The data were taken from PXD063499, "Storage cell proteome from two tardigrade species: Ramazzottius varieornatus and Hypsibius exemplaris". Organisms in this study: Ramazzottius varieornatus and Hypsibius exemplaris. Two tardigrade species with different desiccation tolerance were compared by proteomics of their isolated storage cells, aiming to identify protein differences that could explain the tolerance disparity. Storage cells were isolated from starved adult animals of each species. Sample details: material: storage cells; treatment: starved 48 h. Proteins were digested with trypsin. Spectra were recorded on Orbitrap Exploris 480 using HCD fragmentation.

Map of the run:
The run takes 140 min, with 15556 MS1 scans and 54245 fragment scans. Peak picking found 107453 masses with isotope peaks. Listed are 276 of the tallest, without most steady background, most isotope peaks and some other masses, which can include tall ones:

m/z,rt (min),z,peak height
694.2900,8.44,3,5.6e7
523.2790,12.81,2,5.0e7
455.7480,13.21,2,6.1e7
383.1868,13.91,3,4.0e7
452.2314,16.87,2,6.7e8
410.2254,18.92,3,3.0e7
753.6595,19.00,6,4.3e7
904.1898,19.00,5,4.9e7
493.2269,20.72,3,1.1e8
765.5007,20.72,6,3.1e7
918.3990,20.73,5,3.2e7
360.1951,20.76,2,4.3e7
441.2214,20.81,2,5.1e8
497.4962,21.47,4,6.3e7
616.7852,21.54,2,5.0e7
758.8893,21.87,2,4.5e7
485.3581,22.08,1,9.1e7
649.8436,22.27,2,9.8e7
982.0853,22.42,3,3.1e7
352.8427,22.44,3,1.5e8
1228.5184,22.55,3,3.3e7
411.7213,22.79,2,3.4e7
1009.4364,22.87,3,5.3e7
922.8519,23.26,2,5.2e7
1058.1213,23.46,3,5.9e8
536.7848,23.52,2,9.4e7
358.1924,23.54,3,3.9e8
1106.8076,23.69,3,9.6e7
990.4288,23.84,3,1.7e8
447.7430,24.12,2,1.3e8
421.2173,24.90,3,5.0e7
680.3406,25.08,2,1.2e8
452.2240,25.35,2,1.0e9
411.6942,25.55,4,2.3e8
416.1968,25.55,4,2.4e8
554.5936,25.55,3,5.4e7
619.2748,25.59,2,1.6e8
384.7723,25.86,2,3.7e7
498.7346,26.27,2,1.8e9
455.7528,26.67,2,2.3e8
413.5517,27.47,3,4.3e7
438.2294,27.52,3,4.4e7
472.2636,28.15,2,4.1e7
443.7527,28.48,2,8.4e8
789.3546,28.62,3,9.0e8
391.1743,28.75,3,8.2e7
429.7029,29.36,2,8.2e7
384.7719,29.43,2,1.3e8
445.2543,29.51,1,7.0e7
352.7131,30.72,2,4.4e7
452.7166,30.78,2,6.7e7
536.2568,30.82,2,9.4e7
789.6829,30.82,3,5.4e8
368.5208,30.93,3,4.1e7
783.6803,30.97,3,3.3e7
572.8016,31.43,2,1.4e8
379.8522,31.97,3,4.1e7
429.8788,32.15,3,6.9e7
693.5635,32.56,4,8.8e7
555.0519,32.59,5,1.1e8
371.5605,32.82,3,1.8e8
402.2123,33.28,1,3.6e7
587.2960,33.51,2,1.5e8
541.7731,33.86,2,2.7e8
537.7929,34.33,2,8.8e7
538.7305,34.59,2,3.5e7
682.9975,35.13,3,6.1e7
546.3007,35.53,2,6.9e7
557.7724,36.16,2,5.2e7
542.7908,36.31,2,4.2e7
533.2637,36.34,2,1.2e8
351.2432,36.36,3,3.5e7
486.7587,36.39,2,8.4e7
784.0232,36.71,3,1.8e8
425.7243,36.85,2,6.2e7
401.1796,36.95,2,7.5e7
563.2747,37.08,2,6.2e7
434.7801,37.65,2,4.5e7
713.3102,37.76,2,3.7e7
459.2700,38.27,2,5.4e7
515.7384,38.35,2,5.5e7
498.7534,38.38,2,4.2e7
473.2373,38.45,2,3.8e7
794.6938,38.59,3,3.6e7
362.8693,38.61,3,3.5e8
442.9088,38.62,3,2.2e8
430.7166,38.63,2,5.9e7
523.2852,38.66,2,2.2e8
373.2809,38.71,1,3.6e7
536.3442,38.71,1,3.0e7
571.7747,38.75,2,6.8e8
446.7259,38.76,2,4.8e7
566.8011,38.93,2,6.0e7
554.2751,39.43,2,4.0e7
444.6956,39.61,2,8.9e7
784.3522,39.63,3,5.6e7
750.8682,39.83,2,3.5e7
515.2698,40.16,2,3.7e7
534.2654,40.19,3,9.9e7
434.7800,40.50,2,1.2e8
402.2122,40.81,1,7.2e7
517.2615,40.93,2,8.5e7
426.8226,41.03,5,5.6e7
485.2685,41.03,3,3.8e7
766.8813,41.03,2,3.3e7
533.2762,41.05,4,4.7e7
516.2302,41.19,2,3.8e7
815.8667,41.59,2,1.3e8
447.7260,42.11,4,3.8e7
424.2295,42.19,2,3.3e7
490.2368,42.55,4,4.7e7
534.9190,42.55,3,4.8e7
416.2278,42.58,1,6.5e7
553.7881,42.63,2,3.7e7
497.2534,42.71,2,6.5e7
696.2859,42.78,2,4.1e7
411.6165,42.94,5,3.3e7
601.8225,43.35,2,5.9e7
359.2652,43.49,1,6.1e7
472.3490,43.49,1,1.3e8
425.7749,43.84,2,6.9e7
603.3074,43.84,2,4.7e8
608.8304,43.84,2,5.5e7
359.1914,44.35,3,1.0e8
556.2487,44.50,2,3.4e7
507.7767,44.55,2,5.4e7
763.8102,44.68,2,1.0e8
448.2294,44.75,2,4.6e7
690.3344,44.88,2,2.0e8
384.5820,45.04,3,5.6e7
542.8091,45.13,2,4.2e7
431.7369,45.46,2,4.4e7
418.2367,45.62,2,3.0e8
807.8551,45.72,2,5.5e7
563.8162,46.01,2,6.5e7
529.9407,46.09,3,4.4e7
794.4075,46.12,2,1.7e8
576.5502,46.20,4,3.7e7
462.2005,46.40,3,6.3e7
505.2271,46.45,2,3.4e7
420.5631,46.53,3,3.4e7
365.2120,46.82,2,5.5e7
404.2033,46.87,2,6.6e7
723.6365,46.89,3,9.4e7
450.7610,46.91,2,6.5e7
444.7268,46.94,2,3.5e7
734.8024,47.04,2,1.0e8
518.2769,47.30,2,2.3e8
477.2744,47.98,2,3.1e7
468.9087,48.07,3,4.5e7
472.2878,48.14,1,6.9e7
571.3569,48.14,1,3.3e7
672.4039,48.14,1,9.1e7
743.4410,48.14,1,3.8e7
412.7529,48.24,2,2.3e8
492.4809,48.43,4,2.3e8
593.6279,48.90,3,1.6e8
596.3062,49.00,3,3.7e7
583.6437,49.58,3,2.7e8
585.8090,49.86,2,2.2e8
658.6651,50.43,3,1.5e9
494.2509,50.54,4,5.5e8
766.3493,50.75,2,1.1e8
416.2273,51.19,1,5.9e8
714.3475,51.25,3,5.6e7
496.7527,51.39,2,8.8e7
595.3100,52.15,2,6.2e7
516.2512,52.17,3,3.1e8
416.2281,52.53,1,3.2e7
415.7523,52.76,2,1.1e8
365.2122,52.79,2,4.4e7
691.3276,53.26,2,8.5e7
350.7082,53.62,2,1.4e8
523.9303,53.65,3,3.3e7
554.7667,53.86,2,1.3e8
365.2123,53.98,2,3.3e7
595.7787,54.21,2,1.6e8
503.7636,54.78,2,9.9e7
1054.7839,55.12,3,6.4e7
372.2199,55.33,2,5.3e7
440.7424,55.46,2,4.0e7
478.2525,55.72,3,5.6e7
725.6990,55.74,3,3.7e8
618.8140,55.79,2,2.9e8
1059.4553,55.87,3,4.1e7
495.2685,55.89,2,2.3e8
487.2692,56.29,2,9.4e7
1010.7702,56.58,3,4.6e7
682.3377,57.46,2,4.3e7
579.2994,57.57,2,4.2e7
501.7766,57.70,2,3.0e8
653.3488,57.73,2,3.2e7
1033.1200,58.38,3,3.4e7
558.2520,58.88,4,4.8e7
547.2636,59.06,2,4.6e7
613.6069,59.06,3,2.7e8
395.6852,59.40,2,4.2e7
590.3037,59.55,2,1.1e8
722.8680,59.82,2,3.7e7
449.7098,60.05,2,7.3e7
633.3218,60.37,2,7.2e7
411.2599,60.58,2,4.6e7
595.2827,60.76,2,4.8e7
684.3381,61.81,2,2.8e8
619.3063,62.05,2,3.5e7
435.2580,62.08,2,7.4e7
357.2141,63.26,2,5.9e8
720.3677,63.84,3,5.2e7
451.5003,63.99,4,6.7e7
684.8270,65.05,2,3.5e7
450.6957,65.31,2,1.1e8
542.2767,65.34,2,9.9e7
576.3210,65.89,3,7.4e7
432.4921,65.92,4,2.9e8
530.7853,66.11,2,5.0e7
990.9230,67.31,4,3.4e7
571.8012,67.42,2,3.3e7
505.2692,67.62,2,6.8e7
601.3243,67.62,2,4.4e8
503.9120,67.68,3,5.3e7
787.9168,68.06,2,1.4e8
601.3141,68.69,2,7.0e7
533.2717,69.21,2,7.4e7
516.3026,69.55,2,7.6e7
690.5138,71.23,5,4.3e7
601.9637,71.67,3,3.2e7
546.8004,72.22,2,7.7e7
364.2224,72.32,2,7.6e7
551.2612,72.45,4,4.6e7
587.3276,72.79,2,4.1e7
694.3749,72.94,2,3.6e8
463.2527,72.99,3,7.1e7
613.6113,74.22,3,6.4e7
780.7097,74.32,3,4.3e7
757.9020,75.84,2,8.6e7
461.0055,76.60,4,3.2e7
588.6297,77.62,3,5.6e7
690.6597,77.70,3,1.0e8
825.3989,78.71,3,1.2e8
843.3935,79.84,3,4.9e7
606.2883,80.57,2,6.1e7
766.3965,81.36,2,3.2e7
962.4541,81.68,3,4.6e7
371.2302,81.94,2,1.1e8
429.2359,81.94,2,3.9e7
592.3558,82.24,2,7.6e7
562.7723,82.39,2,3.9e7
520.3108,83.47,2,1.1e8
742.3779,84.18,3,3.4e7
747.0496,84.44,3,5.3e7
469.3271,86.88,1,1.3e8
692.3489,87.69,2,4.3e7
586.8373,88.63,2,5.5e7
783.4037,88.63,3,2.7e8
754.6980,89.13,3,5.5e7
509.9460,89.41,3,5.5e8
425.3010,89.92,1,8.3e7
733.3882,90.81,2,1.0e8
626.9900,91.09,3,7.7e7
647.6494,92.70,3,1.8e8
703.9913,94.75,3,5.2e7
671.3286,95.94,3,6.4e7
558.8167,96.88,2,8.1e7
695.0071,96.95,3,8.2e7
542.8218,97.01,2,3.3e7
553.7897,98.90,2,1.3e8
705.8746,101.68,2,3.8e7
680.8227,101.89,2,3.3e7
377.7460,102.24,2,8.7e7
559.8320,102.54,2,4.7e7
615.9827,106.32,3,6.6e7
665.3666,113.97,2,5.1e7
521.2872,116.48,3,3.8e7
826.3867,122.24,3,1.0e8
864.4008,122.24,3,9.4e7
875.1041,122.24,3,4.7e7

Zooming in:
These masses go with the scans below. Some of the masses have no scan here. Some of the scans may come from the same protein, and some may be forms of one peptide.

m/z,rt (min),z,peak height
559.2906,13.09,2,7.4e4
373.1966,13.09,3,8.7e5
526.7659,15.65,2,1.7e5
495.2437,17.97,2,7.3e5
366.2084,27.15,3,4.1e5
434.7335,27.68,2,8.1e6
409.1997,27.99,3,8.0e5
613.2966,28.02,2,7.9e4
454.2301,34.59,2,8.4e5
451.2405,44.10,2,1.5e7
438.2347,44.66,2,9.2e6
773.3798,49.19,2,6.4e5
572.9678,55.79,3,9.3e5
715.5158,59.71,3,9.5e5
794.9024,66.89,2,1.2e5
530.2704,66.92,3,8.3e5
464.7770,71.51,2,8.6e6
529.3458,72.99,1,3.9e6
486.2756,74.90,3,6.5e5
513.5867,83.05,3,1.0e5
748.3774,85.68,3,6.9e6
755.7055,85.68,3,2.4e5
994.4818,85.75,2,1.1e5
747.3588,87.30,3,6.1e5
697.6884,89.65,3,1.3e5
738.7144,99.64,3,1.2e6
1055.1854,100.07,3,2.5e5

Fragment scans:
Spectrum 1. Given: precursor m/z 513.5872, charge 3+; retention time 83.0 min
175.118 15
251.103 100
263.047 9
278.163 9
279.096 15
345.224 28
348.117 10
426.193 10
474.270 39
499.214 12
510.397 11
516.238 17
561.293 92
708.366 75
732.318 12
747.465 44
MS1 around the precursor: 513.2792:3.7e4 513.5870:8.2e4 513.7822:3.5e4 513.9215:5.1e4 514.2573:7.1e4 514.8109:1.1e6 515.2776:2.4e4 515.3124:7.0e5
Peptide candidates:
* SSQNVTDVFSEVAR [confident]
Protein: Rab5 (RvY_07131-1, A0A1D1V3P7)
Annotated peaks: y1 +R (175.118), y3 +VA (345.224), y4 +E (474.270), y5 +S (561.293), y6 +F (708.366), b5 (516.238), b7 +TD (732.318), b5-NH3 (499.214)

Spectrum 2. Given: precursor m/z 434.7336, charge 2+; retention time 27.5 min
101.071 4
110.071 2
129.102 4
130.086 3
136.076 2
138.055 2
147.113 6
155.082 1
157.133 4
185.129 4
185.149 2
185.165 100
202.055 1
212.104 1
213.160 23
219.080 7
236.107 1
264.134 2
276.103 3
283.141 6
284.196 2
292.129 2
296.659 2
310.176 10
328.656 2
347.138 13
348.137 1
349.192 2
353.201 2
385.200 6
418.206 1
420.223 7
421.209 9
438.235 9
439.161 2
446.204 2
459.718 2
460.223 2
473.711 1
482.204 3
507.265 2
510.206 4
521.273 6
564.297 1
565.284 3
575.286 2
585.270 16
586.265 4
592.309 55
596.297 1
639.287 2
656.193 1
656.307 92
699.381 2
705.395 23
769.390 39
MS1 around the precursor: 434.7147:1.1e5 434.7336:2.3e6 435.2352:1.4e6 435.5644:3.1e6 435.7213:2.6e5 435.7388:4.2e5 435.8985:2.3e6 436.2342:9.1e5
Peptide candidates:
* VLAM[Oxidation]QYK [confident]
Protein: Fructose-bisphosphate aldolase (RvY_13880, A0A1D1VR71)
Annotated peaks: y1 +K (147.113), y2 +Y (310.176), y3 +Q (438.235), y4 +M[Oxidation] (585.270), y5 +A (656.307), y5^2 (328.656), y6 +L (769.390), y6^2 (385.200), b2 +VL (213.160), b3 +A (284.196), y1-H2O (129.102), y1-NH3 (130.086), y3-H2O (420.223), y3-NH3 (421.209), y4-CH4SO (521.273), y5-CH4SO (592.309), y5-NH3 (639.287), y5-CH4SO^2 (296.659), y6-CH4SO (705.395), y6-CH4SO^2 (353.201), a2 (185.165), internal-LA-CO (157.133), internal-LA (185.129), internal-AM[Oxidation] (219.080), internal-QY-CO (264.134), internal-M[Oxidation]Q (276.103), internal-QY (292.129), internal-AM[Oxidation]Q (347.138), internal-M[Oxidation]QY (439.161), internal-LAM[Oxidation]Q (460.223), internal-AM[Oxidation]QY (510.206), Q immonium (101.071), Y immonium (136.076)

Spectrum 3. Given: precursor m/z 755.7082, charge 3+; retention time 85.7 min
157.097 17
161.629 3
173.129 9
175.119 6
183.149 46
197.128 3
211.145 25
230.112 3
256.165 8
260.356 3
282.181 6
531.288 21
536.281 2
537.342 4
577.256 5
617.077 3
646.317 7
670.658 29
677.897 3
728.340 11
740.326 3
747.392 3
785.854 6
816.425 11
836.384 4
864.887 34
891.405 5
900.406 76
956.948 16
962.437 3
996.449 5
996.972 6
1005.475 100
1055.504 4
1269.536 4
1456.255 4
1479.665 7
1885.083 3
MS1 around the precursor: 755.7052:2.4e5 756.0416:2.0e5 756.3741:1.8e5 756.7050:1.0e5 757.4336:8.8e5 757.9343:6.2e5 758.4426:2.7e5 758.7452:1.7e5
Peptide candidates:
* GVVPIAGTDGETTTQGLDGLGER with a sodium ion in place of a proton (+21.982 Da) (unlocalised) [fairly confident]
Protein: Fructose-bisphosphate aldolase (RvY_13880, A0A1D1VR71)
Annotated peaks: y1 +R (175.119), y5 (531.288), y6 +D (646.317), y8 +GL (816.425), y14^2 (728.340), y15^2 +D (785.854), y16^2 +T (836.384), y17^2 +G (864.887), y18^2 +A (900.406), y19^2 +I (956.948), y20^2 +P (1005.475), b2 +GV (157.097), b3 +V (256.165), b6 +PIA (537.342), y18-H2O^2 (891.405), internal-PI-CO (183.149), internal-VP (197.128), internal-PI (211.145), internal-TQ (230.112), internal-PIA (282.181)

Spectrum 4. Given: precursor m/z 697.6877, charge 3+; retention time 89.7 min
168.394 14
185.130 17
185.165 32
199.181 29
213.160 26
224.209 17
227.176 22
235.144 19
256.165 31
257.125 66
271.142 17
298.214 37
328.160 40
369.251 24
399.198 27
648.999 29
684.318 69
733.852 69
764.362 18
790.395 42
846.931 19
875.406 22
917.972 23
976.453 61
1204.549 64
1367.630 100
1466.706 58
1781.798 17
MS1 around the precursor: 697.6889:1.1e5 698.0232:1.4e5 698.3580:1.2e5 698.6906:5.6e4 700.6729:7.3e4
Peptide candidates:
* GAQAAIIVYDITNHESFNK [confident]
Protein: a variant or close relative of Rab5 (RvY_07131-1, A0A1D1V3P7)
Annotated peaks: y7 (875.406), y8 +T (976.453), y11 +YDI (1367.630), y11^2 (684.318), y12 +V (1466.706), y12^2 (733.852), y13^2 +I (790.395), y14^2 +I (846.931), y16^2 +AA (917.972), b3 +GAQ (257.125), b4 +A (328.160), b5 +A (399.198), internal-AI (185.130), internal-IV-CO (185.165), internal-II-CO (199.181), internal-IV (213.160), internal-II (227.176), internal-AAI (256.165), internal-AQA (271.142), internal-AII (298.214), internal-AAII (369.251)

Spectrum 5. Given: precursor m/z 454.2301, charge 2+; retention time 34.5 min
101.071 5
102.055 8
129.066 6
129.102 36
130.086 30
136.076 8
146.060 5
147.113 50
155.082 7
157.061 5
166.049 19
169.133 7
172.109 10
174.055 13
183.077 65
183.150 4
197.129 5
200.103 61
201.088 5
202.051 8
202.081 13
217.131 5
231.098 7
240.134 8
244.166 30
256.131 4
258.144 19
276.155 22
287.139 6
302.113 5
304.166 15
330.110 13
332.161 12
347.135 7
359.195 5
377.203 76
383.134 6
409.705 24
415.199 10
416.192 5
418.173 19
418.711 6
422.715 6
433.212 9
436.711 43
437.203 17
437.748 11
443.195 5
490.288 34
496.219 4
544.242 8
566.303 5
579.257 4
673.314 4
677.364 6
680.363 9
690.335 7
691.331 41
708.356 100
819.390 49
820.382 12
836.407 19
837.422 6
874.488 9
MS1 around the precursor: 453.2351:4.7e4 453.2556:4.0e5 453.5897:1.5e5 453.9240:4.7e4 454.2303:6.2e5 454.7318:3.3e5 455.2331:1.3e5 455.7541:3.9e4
Peptide candidates:
* AQW[Dioxidation]ITEK [fairly confident]
Protein: Fructose-bisphosphate aldolase (RvY_13880, A0A1D1VR71)
Annotated peaks: y1 +K (147.113), y2 +E (276.155), y3 +T (377.203), y4 +I (490.288), y5 +W[Dioxidation] (708.356), y6 +Q (836.407), y6^2 (418.711), b2 +AQ (200.103), b3 +W[Dioxidation] (418.173), y1-H2O (129.102), y1-NH3 (130.086), y2-H2O (258.144), y3-H2O (359.195), y5-NH3 (691.331), y6-NH3 (819.390), y6-H2O^2 (409.705), b2-NH3 (183.077), a2 (172.109), internal-TE (231.098), internal-W[Dioxidation]I-CO (304.166), internal-W[Dioxidation]I (332.161), internal-QW[Dioxidation] (347.135), Q immonium (101.071), E immonium (102.055)

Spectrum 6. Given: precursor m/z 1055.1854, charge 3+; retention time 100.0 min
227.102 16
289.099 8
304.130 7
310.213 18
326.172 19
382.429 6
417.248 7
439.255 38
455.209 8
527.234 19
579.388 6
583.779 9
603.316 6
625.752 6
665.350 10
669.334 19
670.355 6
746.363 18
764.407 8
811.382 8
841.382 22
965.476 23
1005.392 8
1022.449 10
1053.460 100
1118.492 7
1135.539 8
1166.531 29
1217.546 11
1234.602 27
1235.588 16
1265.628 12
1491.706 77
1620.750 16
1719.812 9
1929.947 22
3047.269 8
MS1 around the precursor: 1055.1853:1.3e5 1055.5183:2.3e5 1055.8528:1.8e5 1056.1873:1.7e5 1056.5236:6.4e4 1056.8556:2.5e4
Peptide candidates:
* YASIC[Carbamidomethyl]QQNGLVPIVEPEVLPDGDHDLER [tentative]
* YASIC[Carbamidomethyl]QQNGLVPIVEPEVLPDGDHDIER [doubtful]
The sequence fits with Ile and with Leu.
Protein: Fructose-bisphosphate aldolase (RvY_13880, A0A1D1VR71)
Annotated peaks (top candidate): y3 +LER (417.248), y5 +HD (669.334), y7 +GD (841.382), y9 +PD (1053.460), y9^2 (527.234), y10 +L (1166.531), y10^2 (583.779), y11 +V (1265.628), y13 +PE (1491.706), y13^2 (746.363), y14 +E (1620.750), y15 +V (1719.812), y17 +PI (1929.947), y17^2 (965.476), b9 (1022.449), b10 +L (1135.539), b11 +V (1234.602), b3-H2O (304.130), b9-NH3 (1005.392), b10-NH3 (1118.492), b11-NH3 (1217.546), internal-EP (227.102), internal-C[Carbamidomethyl]Q (289.099), internal-LVP (310.213), internal-VEP (326.172), internal-PIVE (439.255), internal-PIVEPE (665.350)

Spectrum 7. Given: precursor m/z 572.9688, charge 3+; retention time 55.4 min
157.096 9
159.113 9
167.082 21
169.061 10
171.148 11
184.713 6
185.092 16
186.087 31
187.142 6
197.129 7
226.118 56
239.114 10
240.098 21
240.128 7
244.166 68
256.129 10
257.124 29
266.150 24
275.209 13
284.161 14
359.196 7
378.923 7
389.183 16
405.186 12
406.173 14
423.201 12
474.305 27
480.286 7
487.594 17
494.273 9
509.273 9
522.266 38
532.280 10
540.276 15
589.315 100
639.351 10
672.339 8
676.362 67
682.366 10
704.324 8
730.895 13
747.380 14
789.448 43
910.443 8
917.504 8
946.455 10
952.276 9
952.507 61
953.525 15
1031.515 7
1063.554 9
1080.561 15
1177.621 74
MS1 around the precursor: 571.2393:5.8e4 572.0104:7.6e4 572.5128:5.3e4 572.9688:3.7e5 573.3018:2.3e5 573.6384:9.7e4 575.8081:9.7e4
Peptide candidates:
* QGAPSVPQYLSDAQKK [confident]
Protein: Fructose-bisphosphate aldolase (RvY_13880, A0A1D1VR71)
Annotated peaks: y2 +KK (275.209), y4 +AQ (474.305), y6 +SD (676.362), y7 +L (789.448), y8 +Y (952.507), y9 +Q (1080.561), y10 +P (1177.621), y10^2 (589.315), y12^2 +SV (682.366), y13^2 +P (730.895), y13^3 (487.594), b2 +QG (186.087), b3 +A (257.124), b6 +PSV (540.276), y9-NH3 (1063.554), y9-NH3^2 (532.280), b2-NH3 (169.061), b3-H2O (239.114), b3-NH3 (240.098), b5-H2O (423.201), b6-H2O (522.266), b8-H2O (747.380), b9-H2O (910.443), internal-PS-CO (157.096), internal-PS-H2O (167.082), internal-PS (185.092), internal-VP (197.129), internal-PQ (226.118), internal-APS (256.129), internal-PSV-H2O (266.150), internal-PSV (284.161), internal-PQY (389.183), internal-PSVPQ (509.273), internal-PSVPQY (672.339), internal-PQYLSD (704.324)

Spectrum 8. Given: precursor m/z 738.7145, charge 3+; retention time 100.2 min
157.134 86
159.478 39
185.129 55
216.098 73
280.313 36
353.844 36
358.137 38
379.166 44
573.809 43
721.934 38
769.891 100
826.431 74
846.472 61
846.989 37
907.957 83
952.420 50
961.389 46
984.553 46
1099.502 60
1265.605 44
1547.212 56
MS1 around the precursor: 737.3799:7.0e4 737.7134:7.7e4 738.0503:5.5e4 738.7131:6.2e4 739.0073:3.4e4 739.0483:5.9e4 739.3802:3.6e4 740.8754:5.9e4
Peptide candidates:
* ALSQYLGGVILFHETM[Oxidation]YQK [fairly confident]
Protein: Fructose-bisphosphate aldolase (RvY_13880, A0A1D1VR71)
Annotated peaks: y7 (952.420), y8 +F (1099.502), y13^2 (769.891), y14^2 +L (826.431), y15^2 +Y (907.957), b2 +AL (185.129), b10-H2O (984.553), a2 (157.134), internal-SQ (216.098)

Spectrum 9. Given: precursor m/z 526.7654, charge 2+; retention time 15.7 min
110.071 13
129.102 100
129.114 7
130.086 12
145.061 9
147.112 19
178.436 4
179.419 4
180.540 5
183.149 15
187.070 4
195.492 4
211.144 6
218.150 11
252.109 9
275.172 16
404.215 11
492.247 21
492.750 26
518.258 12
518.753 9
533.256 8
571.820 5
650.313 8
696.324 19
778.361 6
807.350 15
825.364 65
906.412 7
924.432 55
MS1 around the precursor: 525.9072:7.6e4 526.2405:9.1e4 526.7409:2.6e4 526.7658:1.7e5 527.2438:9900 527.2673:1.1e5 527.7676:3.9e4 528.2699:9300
Peptide candidates:
* KVEYEEGAK [confident]
Protein: Rab5 (RvY_07131-1, A0A1D1V3P7)
Annotated peaks: y1 +K (147.112), y2 +A (218.150), y3 +G (275.172), y4 +E (404.215), y5 +E (533.256), y6 +Y (696.324), y7 +E (825.364), y8 +V (924.432), b6 (778.361), b8 +GA (906.412), y1-H2O (129.102), y1-NH3 (130.086), y7-H2O (807.350), b2-NH3 (211.144), prec-NH3^2 (518.258), internal-EG (187.070)

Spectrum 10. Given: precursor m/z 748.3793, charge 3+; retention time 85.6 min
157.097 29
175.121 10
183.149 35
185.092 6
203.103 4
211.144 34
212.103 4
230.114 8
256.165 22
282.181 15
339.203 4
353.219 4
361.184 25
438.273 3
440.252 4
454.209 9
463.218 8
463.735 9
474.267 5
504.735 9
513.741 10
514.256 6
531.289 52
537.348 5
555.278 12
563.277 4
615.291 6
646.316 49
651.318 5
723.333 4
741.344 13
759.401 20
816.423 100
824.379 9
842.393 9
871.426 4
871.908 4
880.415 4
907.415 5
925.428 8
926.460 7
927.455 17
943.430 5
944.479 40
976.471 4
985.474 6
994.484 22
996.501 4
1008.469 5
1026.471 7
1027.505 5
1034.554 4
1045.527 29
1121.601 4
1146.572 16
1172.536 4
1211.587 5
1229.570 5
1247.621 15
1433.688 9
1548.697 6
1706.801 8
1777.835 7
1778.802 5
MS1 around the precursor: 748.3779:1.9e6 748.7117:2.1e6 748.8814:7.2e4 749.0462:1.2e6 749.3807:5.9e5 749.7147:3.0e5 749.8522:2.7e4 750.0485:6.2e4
Relative to scan 3, this peptide measures about 21.99 Da lighter. Shared peaks include scan 3's b2, b3, y1, y5, y6 and y8. Moved by the same mass, divided by the ion's charge: that scan's y20^2 to 994.484.
Peptide candidates:
* GVVPIAGTDGETTTQGLDGLGER [confident]
Protein: Fructose-bisphosphate aldolase (RvY_13880, A0A1D1VR71)
Annotated peaks: y1 +R (175.121), y3 +GE (361.184), y4 +L (474.267), y5 +G (531.289), y6 +D (646.316), y7 +L (759.401), y8 +G (816.423), y9 +Q (944.479), y10 +T (1045.527), y11 +T (1146.572), y12 +T (1247.621), y14 +GE (1433.688), y17 +GTD (1706.801), y18 +A (1777.835), y20^2 +PI (994.484), b2 +GV (157.097), b3 +V (256.165), b4 +P (353.219), b11 (996.501), y9-H2O (926.460), y9-NH3 (927.455), y9-H2O^2 (463.735), y18-H2O^2 (880.415), y20-H2O^2 (985.474), internal-PI-CO (183.149), internal-TT-H2O (185.092), internal-TT (203.103), internal-PI (211.144), internal-TQ-H2O (212.103), internal-TQ (230.114), internal-PIA (282.181), internal-PIAG (339.203), internal-PIAGT (440.252), internal-PIAGTD (555.278)

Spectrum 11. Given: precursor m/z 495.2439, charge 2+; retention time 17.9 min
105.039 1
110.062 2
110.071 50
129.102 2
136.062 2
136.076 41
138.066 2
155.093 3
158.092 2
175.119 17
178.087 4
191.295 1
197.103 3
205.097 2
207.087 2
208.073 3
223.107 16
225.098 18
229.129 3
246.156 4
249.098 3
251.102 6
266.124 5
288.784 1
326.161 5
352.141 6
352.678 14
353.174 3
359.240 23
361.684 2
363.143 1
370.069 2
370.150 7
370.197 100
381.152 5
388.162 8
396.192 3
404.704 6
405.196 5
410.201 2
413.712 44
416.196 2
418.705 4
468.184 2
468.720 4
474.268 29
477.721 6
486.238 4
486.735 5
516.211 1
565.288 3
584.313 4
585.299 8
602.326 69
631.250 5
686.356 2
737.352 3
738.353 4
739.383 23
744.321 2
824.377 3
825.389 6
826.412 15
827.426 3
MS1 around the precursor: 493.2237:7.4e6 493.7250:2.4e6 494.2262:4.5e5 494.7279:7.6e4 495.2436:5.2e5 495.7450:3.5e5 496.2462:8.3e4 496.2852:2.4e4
Peptide candidates:
* YSHQDIAR [confident]
Protein: Fructose-bisphosphate aldolase (RvY_13880, A0A1D1VR71)
Annotated peaks: y1 +R (175.119), y2 +A (246.156), y3 +I (359.240), y4 +D (474.268), y5 +Q (602.326), y6 +H (739.383), y6^2 (370.197), y7 +S (826.412), y7^2 (413.712), b2 +YS (251.102), b3 +H (388.162), b5 +QD (631.250), b6 +I (744.321), y1-NH3 (158.092), y2-NH3 (229.129), y5-H2O (584.313), y5-NH3 (585.299), y6-NH3^2 (361.684), y7-H2O^2 (404.704), y7-NH3^2 (405.196), b3-H2O (370.150), a2 (223.107), prec-H2O^2 (486.238), prec-NH3^2 (486.735), internal-SH-CO (197.103), internal-SH-H2O (207.087), internal-SH (225.098), internal-HQ (266.124), internal-HQD (381.152), internal-SHQD (468.184), H immonium (110.071), Y immonium (136.076)

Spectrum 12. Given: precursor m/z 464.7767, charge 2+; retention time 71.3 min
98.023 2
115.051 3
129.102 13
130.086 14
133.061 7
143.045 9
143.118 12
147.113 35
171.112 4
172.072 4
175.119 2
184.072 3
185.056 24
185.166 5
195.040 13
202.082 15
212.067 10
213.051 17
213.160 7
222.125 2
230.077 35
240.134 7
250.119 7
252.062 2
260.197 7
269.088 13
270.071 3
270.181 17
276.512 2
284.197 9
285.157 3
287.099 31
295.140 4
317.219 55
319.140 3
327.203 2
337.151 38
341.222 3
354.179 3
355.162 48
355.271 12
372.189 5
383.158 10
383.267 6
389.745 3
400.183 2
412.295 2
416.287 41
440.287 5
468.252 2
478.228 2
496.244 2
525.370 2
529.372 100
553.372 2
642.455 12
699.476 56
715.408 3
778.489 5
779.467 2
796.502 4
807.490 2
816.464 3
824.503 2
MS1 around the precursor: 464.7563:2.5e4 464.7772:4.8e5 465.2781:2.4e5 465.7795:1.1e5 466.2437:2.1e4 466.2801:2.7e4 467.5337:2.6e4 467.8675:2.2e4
Peptide candidates:
* DNGILVGIK [confident]
Protein: Fructose-bisphosphate aldolase (RvY_13880, A0A1D1VR71)
Annotated peaks: y1 +K (147.113), y2 +I (260.197), y3 +G (317.219), y4 +V (416.287), y5 +L (529.372), y6 +I (642.455), y7 +G (699.476), b2 +DN (230.077), b3 +G (287.099), b4 +I (400.183), y1-H2O (129.102), y1-NH3 (130.086), b2-H2O (212.067), b2-NH3 (213.051), b3-H2O (269.088), b3-NH3 (270.071), b4-NH3 (383.158), b5-NH3 (496.244), a2 (202.082), a4 (372.189), internal-GI-CO (143.118), internal-GI (171.112), internal-NG (172.072), internal-LV-CO (185.166), internal-LV (213.160), internal-LVG (270.181), internal-GIL (284.197), internal-NGI (285.157), internal-GILV (383.267)

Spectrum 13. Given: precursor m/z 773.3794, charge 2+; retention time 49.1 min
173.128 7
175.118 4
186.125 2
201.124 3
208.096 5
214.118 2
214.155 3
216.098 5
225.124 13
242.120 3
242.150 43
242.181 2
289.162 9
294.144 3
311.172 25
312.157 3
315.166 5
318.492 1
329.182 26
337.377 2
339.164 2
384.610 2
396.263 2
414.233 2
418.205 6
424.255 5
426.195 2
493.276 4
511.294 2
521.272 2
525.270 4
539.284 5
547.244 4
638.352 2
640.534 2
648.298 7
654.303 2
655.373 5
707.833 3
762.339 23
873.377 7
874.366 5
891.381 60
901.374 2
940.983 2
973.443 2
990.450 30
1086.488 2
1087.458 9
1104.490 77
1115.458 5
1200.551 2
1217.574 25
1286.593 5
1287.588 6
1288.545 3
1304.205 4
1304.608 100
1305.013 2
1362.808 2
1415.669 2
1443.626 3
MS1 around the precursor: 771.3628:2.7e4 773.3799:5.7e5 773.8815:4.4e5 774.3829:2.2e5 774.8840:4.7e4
Peptide candidates:
* LQSINVENTEENR [confident]
Protein: Fructose-bisphosphate aldolase (RvY_13880, A0A1D1VR71)
Annotated peaks: y1 +R (175.118), y2 +N (289.162), y3 +E (418.205), y4 +E (547.244), y5 +T (648.298), y6 +N (762.339), y7 +E (891.381), y8 +V (990.450), y9 +N (1104.490), y10 +I (1217.574), y11 +S (1304.608), b2 +LQ (242.150), b3 +S (329.182), b6 +INV (655.373), y7-H2O (873.377), y9-H2O (1086.488), y9-NH3 (1087.458), y10-NH3 (1200.551), y11-H2O (1286.593), y11-NH3 (1287.588), y12-H2O^2 (707.833), b2-NH3 (225.124), b3-H2O (311.172), b3-NH3 (312.157), b4-H2O (424.255), b5-NH3 (539.284), b6-NH3 (638.352), a2 (214.155), internal-SI-CO (173.128), internal-NV-CO (186.125), internal-SI (201.124), internal-NV (214.118), internal-QS (216.098), internal-SIN (315.166), internal-SINV (414.233)

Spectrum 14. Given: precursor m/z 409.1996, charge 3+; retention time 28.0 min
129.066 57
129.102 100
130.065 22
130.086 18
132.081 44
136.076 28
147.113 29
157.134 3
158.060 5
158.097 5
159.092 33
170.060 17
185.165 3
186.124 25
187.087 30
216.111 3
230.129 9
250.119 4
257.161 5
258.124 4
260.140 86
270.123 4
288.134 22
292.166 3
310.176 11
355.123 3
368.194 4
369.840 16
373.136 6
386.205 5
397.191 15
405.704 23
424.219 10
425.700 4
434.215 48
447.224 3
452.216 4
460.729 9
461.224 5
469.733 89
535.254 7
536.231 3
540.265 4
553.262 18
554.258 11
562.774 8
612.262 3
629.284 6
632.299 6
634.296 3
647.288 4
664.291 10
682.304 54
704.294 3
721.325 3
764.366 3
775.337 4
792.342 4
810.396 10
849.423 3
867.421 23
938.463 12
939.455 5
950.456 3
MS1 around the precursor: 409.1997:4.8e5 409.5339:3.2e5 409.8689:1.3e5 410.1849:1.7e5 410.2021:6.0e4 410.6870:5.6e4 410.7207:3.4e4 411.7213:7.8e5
Peptide candidates:
* TWAGKEENYK [confident]
Protein: Fructose-bisphosphate aldolase (RvY_13880, A0A1D1VR71)
Annotated peaks: y1 +K (147.113), y2 +Y (310.176), y3 +N (424.219), y4 +E (553.262), y5 +E (682.304), y6 +K (810.396), y6^2 (405.704), y7 +G (867.421), y7^2 (434.215), y8 +A (938.463), y8^2 (469.733), y9^2 +W (562.774), b2 +TW (288.134), y1-H2O (129.102), y1-NH3 (130.086), y2-H2O (292.166), y4-H2O (535.254), y4-NH3 (536.231), y5-H2O (664.291), y6-NH3^2 (397.191), y7-NH3^2 (425.700), y8-H2O^2 (460.729), y8-NH3^2 (461.224), y9-NH3^2 (554.258), b2-H2O (270.123), a2 (260.140), internal-AG (129.066), internal-GK (186.124), internal-WA-CO (230.129), internal-AGK (257.161), internal-WA (258.124), internal-EEN-H2O (355.123), internal-EEN (373.136), internal-AGKE (386.205), Y immonium (136.076), W immonium (159.092)

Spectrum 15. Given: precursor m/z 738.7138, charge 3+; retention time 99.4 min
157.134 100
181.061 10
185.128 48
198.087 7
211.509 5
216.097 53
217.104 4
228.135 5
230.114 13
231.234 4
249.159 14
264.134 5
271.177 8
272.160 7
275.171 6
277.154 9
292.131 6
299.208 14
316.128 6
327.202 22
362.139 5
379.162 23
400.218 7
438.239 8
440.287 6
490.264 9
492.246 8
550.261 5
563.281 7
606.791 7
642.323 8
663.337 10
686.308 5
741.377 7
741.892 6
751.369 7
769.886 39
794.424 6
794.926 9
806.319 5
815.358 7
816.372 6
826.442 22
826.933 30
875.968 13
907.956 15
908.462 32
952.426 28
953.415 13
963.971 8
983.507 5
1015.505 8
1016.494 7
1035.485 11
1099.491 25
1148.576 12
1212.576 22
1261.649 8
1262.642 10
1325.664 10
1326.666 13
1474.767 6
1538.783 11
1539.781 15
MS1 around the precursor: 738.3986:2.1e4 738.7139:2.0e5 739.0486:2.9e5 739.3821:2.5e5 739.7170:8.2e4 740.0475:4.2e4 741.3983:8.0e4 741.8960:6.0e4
The same precursor as scan 8. The peaks in common include scan 8's b2, y7, y8, y13^2, y14^2 and y15^2.
Peptide candidates:
* ALSQYLGGVILFHETM[Oxidation]YQK [confident]
Protein: Fructose-bisphosphate aldolase (RvY_13880, A0A1D1VR71)
Annotated peaks: y2 +QK (275.171), y3 +Y (438.239), y5 +TM[Oxidation] (686.308), y6 +E (815.358), y7 +H (952.426), y8 +F (1099.491), y9 +L (1212.576), y9^2 (606.791), y10 +I (1325.664), y10^2 (663.337), y12^2 +GV (741.377), y13 +G (1538.783), y13^2 (769.886), y14^2 +L (826.442), y15^2 +Y (907.956), y17^2 +SQ (1015.505), b2 +AL (185.128), b3 +S (272.160), b4 +Q (400.218), b5 +Y (563.281), y8-CH4SO (1035.485), y9-CH4SO (1148.576), y10-CH4SO (1261.649), y13-CH4SO (1474.767), y14-CH4SO^2 (794.424), y17-CH4SO^2 (983.507), a2 (157.134), internal-SQ-H2O (198.087), internal-SQ (216.097), internal-LGG (228.135), internal-YL-CO (249.159), internal-QY-CO (264.134), internal-YL (277.154), internal-QY (292.131), internal-LGGV (327.202), internal-SQY (379.162), internal-LSQY (492.246), y14-CH4SO^2+i (794.926), y15^2+i (908.462), y10-CH4SO+i (1262.642), y10+i (1326.666), y13+i (1539.781)

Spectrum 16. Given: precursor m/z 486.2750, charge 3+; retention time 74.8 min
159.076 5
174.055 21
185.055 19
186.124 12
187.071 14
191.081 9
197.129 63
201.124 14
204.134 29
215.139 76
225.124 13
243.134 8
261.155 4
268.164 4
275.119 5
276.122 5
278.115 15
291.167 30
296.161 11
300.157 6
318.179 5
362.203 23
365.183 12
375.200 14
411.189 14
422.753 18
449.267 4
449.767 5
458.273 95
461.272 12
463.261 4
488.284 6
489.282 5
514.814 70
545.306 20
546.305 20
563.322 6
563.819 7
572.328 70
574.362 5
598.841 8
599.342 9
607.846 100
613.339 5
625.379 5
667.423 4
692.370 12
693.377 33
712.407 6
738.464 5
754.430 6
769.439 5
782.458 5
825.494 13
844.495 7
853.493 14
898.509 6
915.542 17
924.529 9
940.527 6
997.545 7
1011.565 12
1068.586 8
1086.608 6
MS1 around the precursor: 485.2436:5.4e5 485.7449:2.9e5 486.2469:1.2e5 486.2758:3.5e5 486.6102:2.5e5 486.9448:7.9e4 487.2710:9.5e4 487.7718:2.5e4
Peptide candidates:
* ELADIANRIVASGK [confident]
Protein: Fructose-bisphosphate aldolase (RvY_13880, A0A1D1VR71)
Annotated peaks: y2 +GK (204.134), y3 +S (291.167), y4 +A (362.203), y5 +V (461.272), y8 +NRI (844.495), y8^2 (422.753), y9 +A (915.542), y9^2 (458.273), y10^2 +I (514.814), y11^2 +D (572.328), y12^2 +A (607.846), b2 +EL (243.134), y2-H2O (186.124), y9-NH3 (898.509), y9-H2O^2 (449.267), y11-H2O^2 (563.322), y11-NH3^2 (563.819), y12-H2O^2 (598.841), b2-H2O (225.124), b3-H2O (296.161), b4-H2O (411.189), a2 (215.139), internal-AS (159.076), internal-AD (187.071), internal-LAD (300.157), y9-H2O^2+i (449.767), y12-H2O^2+i (599.342)

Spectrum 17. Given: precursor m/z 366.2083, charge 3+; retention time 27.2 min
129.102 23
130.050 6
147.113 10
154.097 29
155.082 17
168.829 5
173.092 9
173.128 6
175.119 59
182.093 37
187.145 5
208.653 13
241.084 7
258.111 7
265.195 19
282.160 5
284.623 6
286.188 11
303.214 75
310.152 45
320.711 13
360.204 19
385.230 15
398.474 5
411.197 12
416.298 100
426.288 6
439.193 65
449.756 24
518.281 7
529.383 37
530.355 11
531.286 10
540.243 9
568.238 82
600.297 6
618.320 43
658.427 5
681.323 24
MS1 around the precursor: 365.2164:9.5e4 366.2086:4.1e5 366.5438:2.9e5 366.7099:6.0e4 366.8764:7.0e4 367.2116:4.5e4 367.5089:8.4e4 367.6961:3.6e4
Peptide candidates:
* QAQEE[Dehydrated]LIKR [leaning]
* QAQE[Dehydrated]ELIKR [doubtful]
The fragments leave the site open.
Protein: Fructose-bisphosphate aldolase (RvY_13880, A0A1D1VR71)
Annotated peaks (top candidate): y1 +R (175.119), y2 +K (303.214), y3 +I (416.298), y3^2 (208.653), y4 +L (529.383), y4^2 (265.195), y5^2 +E[Dehydrated] (320.711), y6^2 +E (385.230), b5 (568.238), b6 +L (681.323), y2-NH3 (286.188), b2-H2O (182.093), b3-H2O (310.152), b4-H2O (439.193), a5 (540.243), prec-H2O^3 (360.204), internal-EE[Dehydrated] (241.084), internal-QE (258.111)

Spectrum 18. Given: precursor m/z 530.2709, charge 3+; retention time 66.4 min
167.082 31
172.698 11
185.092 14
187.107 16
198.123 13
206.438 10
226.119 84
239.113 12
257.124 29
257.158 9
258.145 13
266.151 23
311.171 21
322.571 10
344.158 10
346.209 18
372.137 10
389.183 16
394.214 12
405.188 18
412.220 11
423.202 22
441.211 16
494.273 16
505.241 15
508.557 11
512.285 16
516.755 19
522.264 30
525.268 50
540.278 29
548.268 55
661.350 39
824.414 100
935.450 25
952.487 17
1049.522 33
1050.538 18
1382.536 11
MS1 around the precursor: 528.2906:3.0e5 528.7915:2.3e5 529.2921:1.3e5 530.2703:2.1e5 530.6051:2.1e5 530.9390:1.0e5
Relative to scan 7, the neutral mass is about 128.09 Da lighter. Shared peaks include scan 7's b3 and b6. Moved by the same mass: that scan's y4 to 346.209 (y3 here), y6 to 548.268 (y5 here), y7 to 661.350 (y6 here), y8 to 824.414 (y7 here), y9 to 952.487 (y8 here).
Peptide candidates:
* QGAPSVPQYLSDAQK [confident]
Protein: Fructose-bisphosphate aldolase (RvY_13880, A0A1D1VR71)
Annotated peaks: y3 +AQK (346.209), y5 +SD (548.268), y6 +L (661.350), y7 +Y (824.414), y8 +Q (952.487), y9 +P (1049.522), y9^2 (525.268), b3 +QGA (257.124), b5 +PS (441.211), b6 +V (540.278), y2-NH3 (258.145), y8-NH3 (935.450), y9-NH3^2 (516.755), b3-H2O (239.113), b5-H2O (423.202), b6-H2O (522.264), a6 (512.285), internal-PS-H2O (167.082), internal-PS (185.092), internal-SV (187.107), internal-PQ-CO (198.123), internal-PQ (226.119), internal-PQY (389.183), internal-SVPQ (412.220)

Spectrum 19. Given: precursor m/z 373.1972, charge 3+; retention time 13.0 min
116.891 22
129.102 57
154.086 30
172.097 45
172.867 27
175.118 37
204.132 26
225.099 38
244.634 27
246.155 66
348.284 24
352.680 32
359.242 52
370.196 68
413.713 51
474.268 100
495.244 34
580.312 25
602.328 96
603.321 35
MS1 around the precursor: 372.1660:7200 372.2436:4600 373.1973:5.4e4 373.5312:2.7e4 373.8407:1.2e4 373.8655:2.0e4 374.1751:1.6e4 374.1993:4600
Compared with scan 11, this peptide measures about 128.10 Da heavier. Shared peaks include scan 11's y1, y2, y3, y4, y5, y6^2 and y7^2.
Peptide candidates:
* KYSHQDIAR [confident]
Protein: Fructose-bisphosphate aldolase (RvY_13880, A0A1D1VR71)
Annotated peaks: y1 +R (175.118), y2 +A (246.155), y3 +I (359.242), y4 +D (474.268), y5 +Q (602.328), y6^2 +H (370.196), y7^2 +S (413.713), y8^2 +Y (495.244), internal-SH (225.099)

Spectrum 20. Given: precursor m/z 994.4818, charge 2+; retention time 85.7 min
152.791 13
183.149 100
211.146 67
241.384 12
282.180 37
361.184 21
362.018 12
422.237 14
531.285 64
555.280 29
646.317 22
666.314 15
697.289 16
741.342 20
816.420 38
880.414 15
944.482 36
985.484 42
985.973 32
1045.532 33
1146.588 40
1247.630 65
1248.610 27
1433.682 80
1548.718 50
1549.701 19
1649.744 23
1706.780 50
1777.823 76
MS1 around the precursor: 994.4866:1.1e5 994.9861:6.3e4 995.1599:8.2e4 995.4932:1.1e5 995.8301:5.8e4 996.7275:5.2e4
Relative to scan 10, this peptide measures about 255.17 Da lighter. Recurring here: scan 10's y8, y9, y10, y11, y12, y14, y17 and y18. Moved by the same mass: scan 10's b11 to 741.342 (b8 here).
Peptide candidates:
* PIAGTDGETTTQGLDGLGER [confident]
Protein: Fructose-bisphosphate aldolase (RvY_13880, A0A1D1VR71)
Annotated peaks: y3 +GER (361.184), y5 +GL (531.285), y6 +D (646.317), y8 +GL (816.420), y9 +Q (944.482), y10 +T (1045.532), y11 +T (1146.588), y12 +T (1247.630), y14 +GE (1433.682), y15 +D (1548.718), y16 +T (1649.744), y17 +G (1706.780), y18 +A (1777.823), b2 +PI (211.146), b3 +A (282.180), b6 +GTD (555.280), b8 +GE (741.342), y18-H2O^2 (880.414), b5-H2O (422.237), a2 (183.149), prec-H2O^2 (985.484), prec-NH3^2 (985.973)

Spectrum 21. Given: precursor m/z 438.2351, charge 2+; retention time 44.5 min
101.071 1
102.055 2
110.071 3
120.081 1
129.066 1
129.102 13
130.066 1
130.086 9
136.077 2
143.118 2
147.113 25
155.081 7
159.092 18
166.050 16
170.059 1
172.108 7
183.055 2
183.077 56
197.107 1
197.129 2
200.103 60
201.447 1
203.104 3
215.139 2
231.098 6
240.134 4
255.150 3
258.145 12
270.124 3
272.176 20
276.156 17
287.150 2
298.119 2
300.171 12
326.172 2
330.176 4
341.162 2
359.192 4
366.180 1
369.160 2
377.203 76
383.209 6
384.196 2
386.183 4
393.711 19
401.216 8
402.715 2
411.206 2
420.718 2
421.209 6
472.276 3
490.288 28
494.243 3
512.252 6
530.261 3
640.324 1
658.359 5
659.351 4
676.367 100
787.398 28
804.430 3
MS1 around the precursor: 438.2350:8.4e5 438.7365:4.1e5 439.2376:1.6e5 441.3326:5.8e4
Relative to scan 5, this peptide measures about 31.99 Da lighter. The peaks in common include scan 5's b2, y1, y2, y3 and y4. Shifted by that mass, divided by the ion's charge: scan 5's b3 to 386.183, y5 to 676.367, y6 to 804.430, y6^2 to 402.715.
Peptide candidates:
* AQWITEK [confident]
Protein: Fructose-bisphosphate aldolase (RvY_13880, A0A1D1VR71)
Annotated peaks: y1 +K (147.113), y2 +E (276.156), y3 +T (377.203), y4 +I (490.288), y5 +W (676.367), y6 +Q (804.430), y6^2 (402.715), b2 +AQ (200.103), b3 +W (386.183), y1-H2O (129.102), y1-NH3 (130.086), y2-H2O (258.145), y3-H2O (359.192), y4-H2O (472.276), y5-H2O (658.359), y5-NH3^2 (330.176), y6-NH3 (787.398), y6-H2O^2 (393.711), b2-NH3 (183.077), a2 (172.108), internal-IT-H2O (197.129), internal-TE-CO (203.104), internal-IT (215.139), internal-TE (231.098), internal-WI-CO (272.176), internal-WI (300.171), internal-WIT-H2O (383.209), internal-WIT (401.216), internal-WITE (530.261), Q immonium (101.071), E immonium (102.055), W immonium (159.092)

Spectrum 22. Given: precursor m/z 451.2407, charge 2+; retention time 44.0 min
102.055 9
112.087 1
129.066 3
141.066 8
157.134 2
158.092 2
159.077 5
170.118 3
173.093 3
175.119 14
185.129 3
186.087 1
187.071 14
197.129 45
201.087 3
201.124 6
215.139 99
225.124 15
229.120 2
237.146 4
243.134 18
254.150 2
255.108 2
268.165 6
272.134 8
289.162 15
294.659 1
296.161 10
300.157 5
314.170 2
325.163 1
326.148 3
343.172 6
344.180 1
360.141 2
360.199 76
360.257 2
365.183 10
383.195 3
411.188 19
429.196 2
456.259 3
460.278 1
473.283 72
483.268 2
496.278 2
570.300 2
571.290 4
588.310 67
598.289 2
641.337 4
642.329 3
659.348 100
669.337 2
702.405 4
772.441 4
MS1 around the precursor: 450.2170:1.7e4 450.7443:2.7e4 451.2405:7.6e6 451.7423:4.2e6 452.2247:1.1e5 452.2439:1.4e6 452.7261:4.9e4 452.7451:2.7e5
Compared with scan 16, the neutral mass is about 555.34 Da lighter. Recurring here: that scan's b2. Shifted by that mass, divided by the ion's charge: scan 16's y8 to 289.162 (y2 here), y9 to 360.199 (y3 here), y10^2 to 237.146 (y4^2 here), y11^2 to 294.659 (y5^2 here).
Peptide candidates:
* ELADIANR [confident]
Protein: Fructose-bisphosphate aldolase (RvY_13880, A0A1D1VR71)
Annotated peaks: y1 +R (175.119), y2 +N (289.162), y3 +A (360.199), y4 +I (473.283), y4^2 (237.146), y5 +D (588.310), y5^2 (294.659), y6 +A (659.348), b2 +EL (243.134), b3 +A (314.170), b4 +D (429.196), y1-NH3 (158.092), y2-NH3 (272.134), y3-NH3 (343.172), y4-NH3 (456.259), y5-H2O (570.300), y5-NH3 (571.290), y6-H2O (641.337), b2-H2O (225.124), b3-H2O (296.161), b4-H2O (411.188), a1 (102.055), a2 (215.139), internal-LA-CO (157.134), internal-AD-CO (159.077), internal-LA (185.129), internal-AN (186.087), internal-AD (187.071), internal-DI-CO (201.124), internal-DI (229.120), internal-LAD (300.157), R-NH3 immonium (112.087)

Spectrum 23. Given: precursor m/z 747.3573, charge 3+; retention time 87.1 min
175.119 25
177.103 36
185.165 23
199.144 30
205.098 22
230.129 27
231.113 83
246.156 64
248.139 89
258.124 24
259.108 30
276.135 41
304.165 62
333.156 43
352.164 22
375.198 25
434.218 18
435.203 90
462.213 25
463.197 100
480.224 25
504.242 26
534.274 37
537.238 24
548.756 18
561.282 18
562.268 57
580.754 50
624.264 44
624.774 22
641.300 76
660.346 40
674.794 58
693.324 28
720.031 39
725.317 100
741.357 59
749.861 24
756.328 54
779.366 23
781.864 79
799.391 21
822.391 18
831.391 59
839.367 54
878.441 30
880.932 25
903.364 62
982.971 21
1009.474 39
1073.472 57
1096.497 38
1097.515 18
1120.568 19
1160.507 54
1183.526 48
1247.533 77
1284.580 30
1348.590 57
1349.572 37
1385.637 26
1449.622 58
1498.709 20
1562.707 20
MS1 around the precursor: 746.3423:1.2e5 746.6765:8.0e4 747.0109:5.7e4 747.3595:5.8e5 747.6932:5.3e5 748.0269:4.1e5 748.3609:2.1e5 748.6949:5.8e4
Peptide candidates:
* QFGFVVLTTSSGIM[Oxidation]DHEEAR [confident]
Protein: 40S ribosomal protein S15a (RvY_00692-1, A0A1D1UE39)
Annotated peaks: y1 +R (175.119), y2 +A (246.156), y3 +E (375.198), y4 +E (504.242), y5 +H (641.300), y6 +D (756.328), y7 +M[Oxidation] (903.364), y9 +GI (1073.472), y9^2 (537.238), y10 +S (1160.507), y10^2 (580.754), y11 +S (1247.533), y11^2 (624.264), y12 +T (1348.590), y12^2 (674.794), y13 +T (1449.622), y13^2 (725.317), y14 +L (1562.707), y14^2 (781.864), y15^2 +V (831.391), y16^2 +V (880.932), y18^2 +GF (982.971), b2 +QF (276.135), b3 +G (333.156), b4 +F (480.224), y7-CH4SO (839.367), y9-CH4SO (1009.474), y10-CH4SO (1096.497), y10-CH4SO^2 (548.756), y12-CH4SO (1284.580), y13-CH4SO (1385.637), y13-CH4SO^2 (693.324), y14-CH4SO (1498.709), y14-CH4SO^2 (749.861), y15-CH4SO^2 (799.391), y15-H2O^2 (822.391), b2-H2O (258.124), b2-NH3 (259.108), b4-H2O (462.213), b4-NH3 (463.197), b5-H2O (561.282), b5-NH3 (562.268), b6-H2O (660.346), a2 (248.139), prec-H2O^3 (741.357), internal-FG-CO (177.103), internal-VV (199.144), internal-FG (205.098), internal-GFV (304.165), internal-FGF (352.164)

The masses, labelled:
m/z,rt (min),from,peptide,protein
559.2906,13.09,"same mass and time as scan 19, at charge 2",KYSHQDIAR,Fructose-bisphosphate aldolase (A0A1D1VR71)
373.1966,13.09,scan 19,KYSHQDIAR,Fructose-bisphosphate aldolase (A0A1D1VR71)
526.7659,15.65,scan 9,KVEYEEGAK,Rab5 (A0A1D1V3P7)
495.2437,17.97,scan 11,YSHQDIAR,Fructose-bisphosphate aldolase (A0A1D1VR71)
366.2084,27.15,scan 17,QAQEE[Dehydrated]LIKR (site uncertain),Fructose-bisphosphate aldolase (A0A1D1VR71)
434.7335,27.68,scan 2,VLAM[Oxidation]QYK,Fructose-bisphosphate aldolase (A0A1D1VR71)
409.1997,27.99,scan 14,TWAGKEENYK,Fructose-bisphosphate aldolase (A0A1D1VR71)
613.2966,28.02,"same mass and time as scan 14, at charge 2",TWAGKEENYK,Fructose-bisphosphate aldolase (A0A1D1VR71)
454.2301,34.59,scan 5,AQW[Dioxidation]ITEK,Fructose-bisphosphate aldolase (A0A1D1VR71)
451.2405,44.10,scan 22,ELADIANR,Fructose-bisphosphate aldolase (A0A1D1VR71)
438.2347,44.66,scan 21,AQWITEK,Fructose-bisphosphate aldolase (A0A1D1VR71)
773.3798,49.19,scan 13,LQSINVENTEENR,Fructose-bisphosphate aldolase (A0A1D1VR71)
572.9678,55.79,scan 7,QGAPSVPQYLSDAQKK,Fructose-bisphosphate aldolase (A0A1D1VR71)
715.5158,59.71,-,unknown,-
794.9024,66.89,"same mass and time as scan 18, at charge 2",QGAPSVPQYLSDAQK,Fructose-bisphosphate aldolase (A0A1D1VR71)
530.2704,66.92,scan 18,QGAPSVPQYLSDAQK,Fructose-bisphosphate aldolase (A0A1D1VR71)
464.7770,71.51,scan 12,DNGILVGIK,Fructose-bisphosphate aldolase (A0A1D1VR71)
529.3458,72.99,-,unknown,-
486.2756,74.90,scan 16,ELADIANRIVASGK,Fructose-bisphosphate aldolase (A0A1D1VR71)
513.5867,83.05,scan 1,SSQNVTDVFSEVAR,Rab5 (A0A1D1V3P7)
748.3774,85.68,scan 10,GVVPIAGTDGETTTQGLDGLGER,Fructose-bisphosphate aldolase (A0A1D1VR71)
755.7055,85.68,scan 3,GVVPIAGTDGETTTQGLDGLGER + a sodium ion in place of a proton (+21.982 Da) (site open),Fructose-bisphosphate aldolase (A0A1D1VR71)
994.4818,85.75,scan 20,PIAGTDGETTTQGLDGLGER,Fructose-bisphosphate aldolase (A0A1D1VR71)
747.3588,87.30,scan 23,QFGFVVLTTSSGIM[Oxidation]DHEEAR,40S ribosomal protein S15a (A0A1D1UE39)
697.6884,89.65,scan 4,GAQAAIIVYDITNHESFNK,a variant or close relative of Rab5 (A0A1D1V3P7)
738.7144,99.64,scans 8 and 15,ALSQYLGGVILFHETM[Oxidation]YQK,Fructose-bisphosphate aldolase (A0A1D1VR71)
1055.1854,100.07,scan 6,YASIC[Carbamidomethyl]QQNGLVPIVEPEVLPDGDHDLER (I or L uncertain),Fructose-bisphosphate aldolase (A0A1D1VR71)

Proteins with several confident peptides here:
- Scans 1, 4 and 9: 3 peptides of Rab5 (RvY_07131-1, A0A1D1V3P7) or of its close relatives.
- Scans 2, 3, 5, 6, 7, 8, 10, 11, 12, 13, 14, 15, 16, 17, 18, 19, 20, 21 and 22: 16 peptides of Fructose-bisphosphate aldolase (RvY_13880, A0A1D1VR71). These scans cover residues 8-37, 53-65, 82-100, 113-121, 125-147, 187-228, 256-264 and 326-344 of its 377 residues.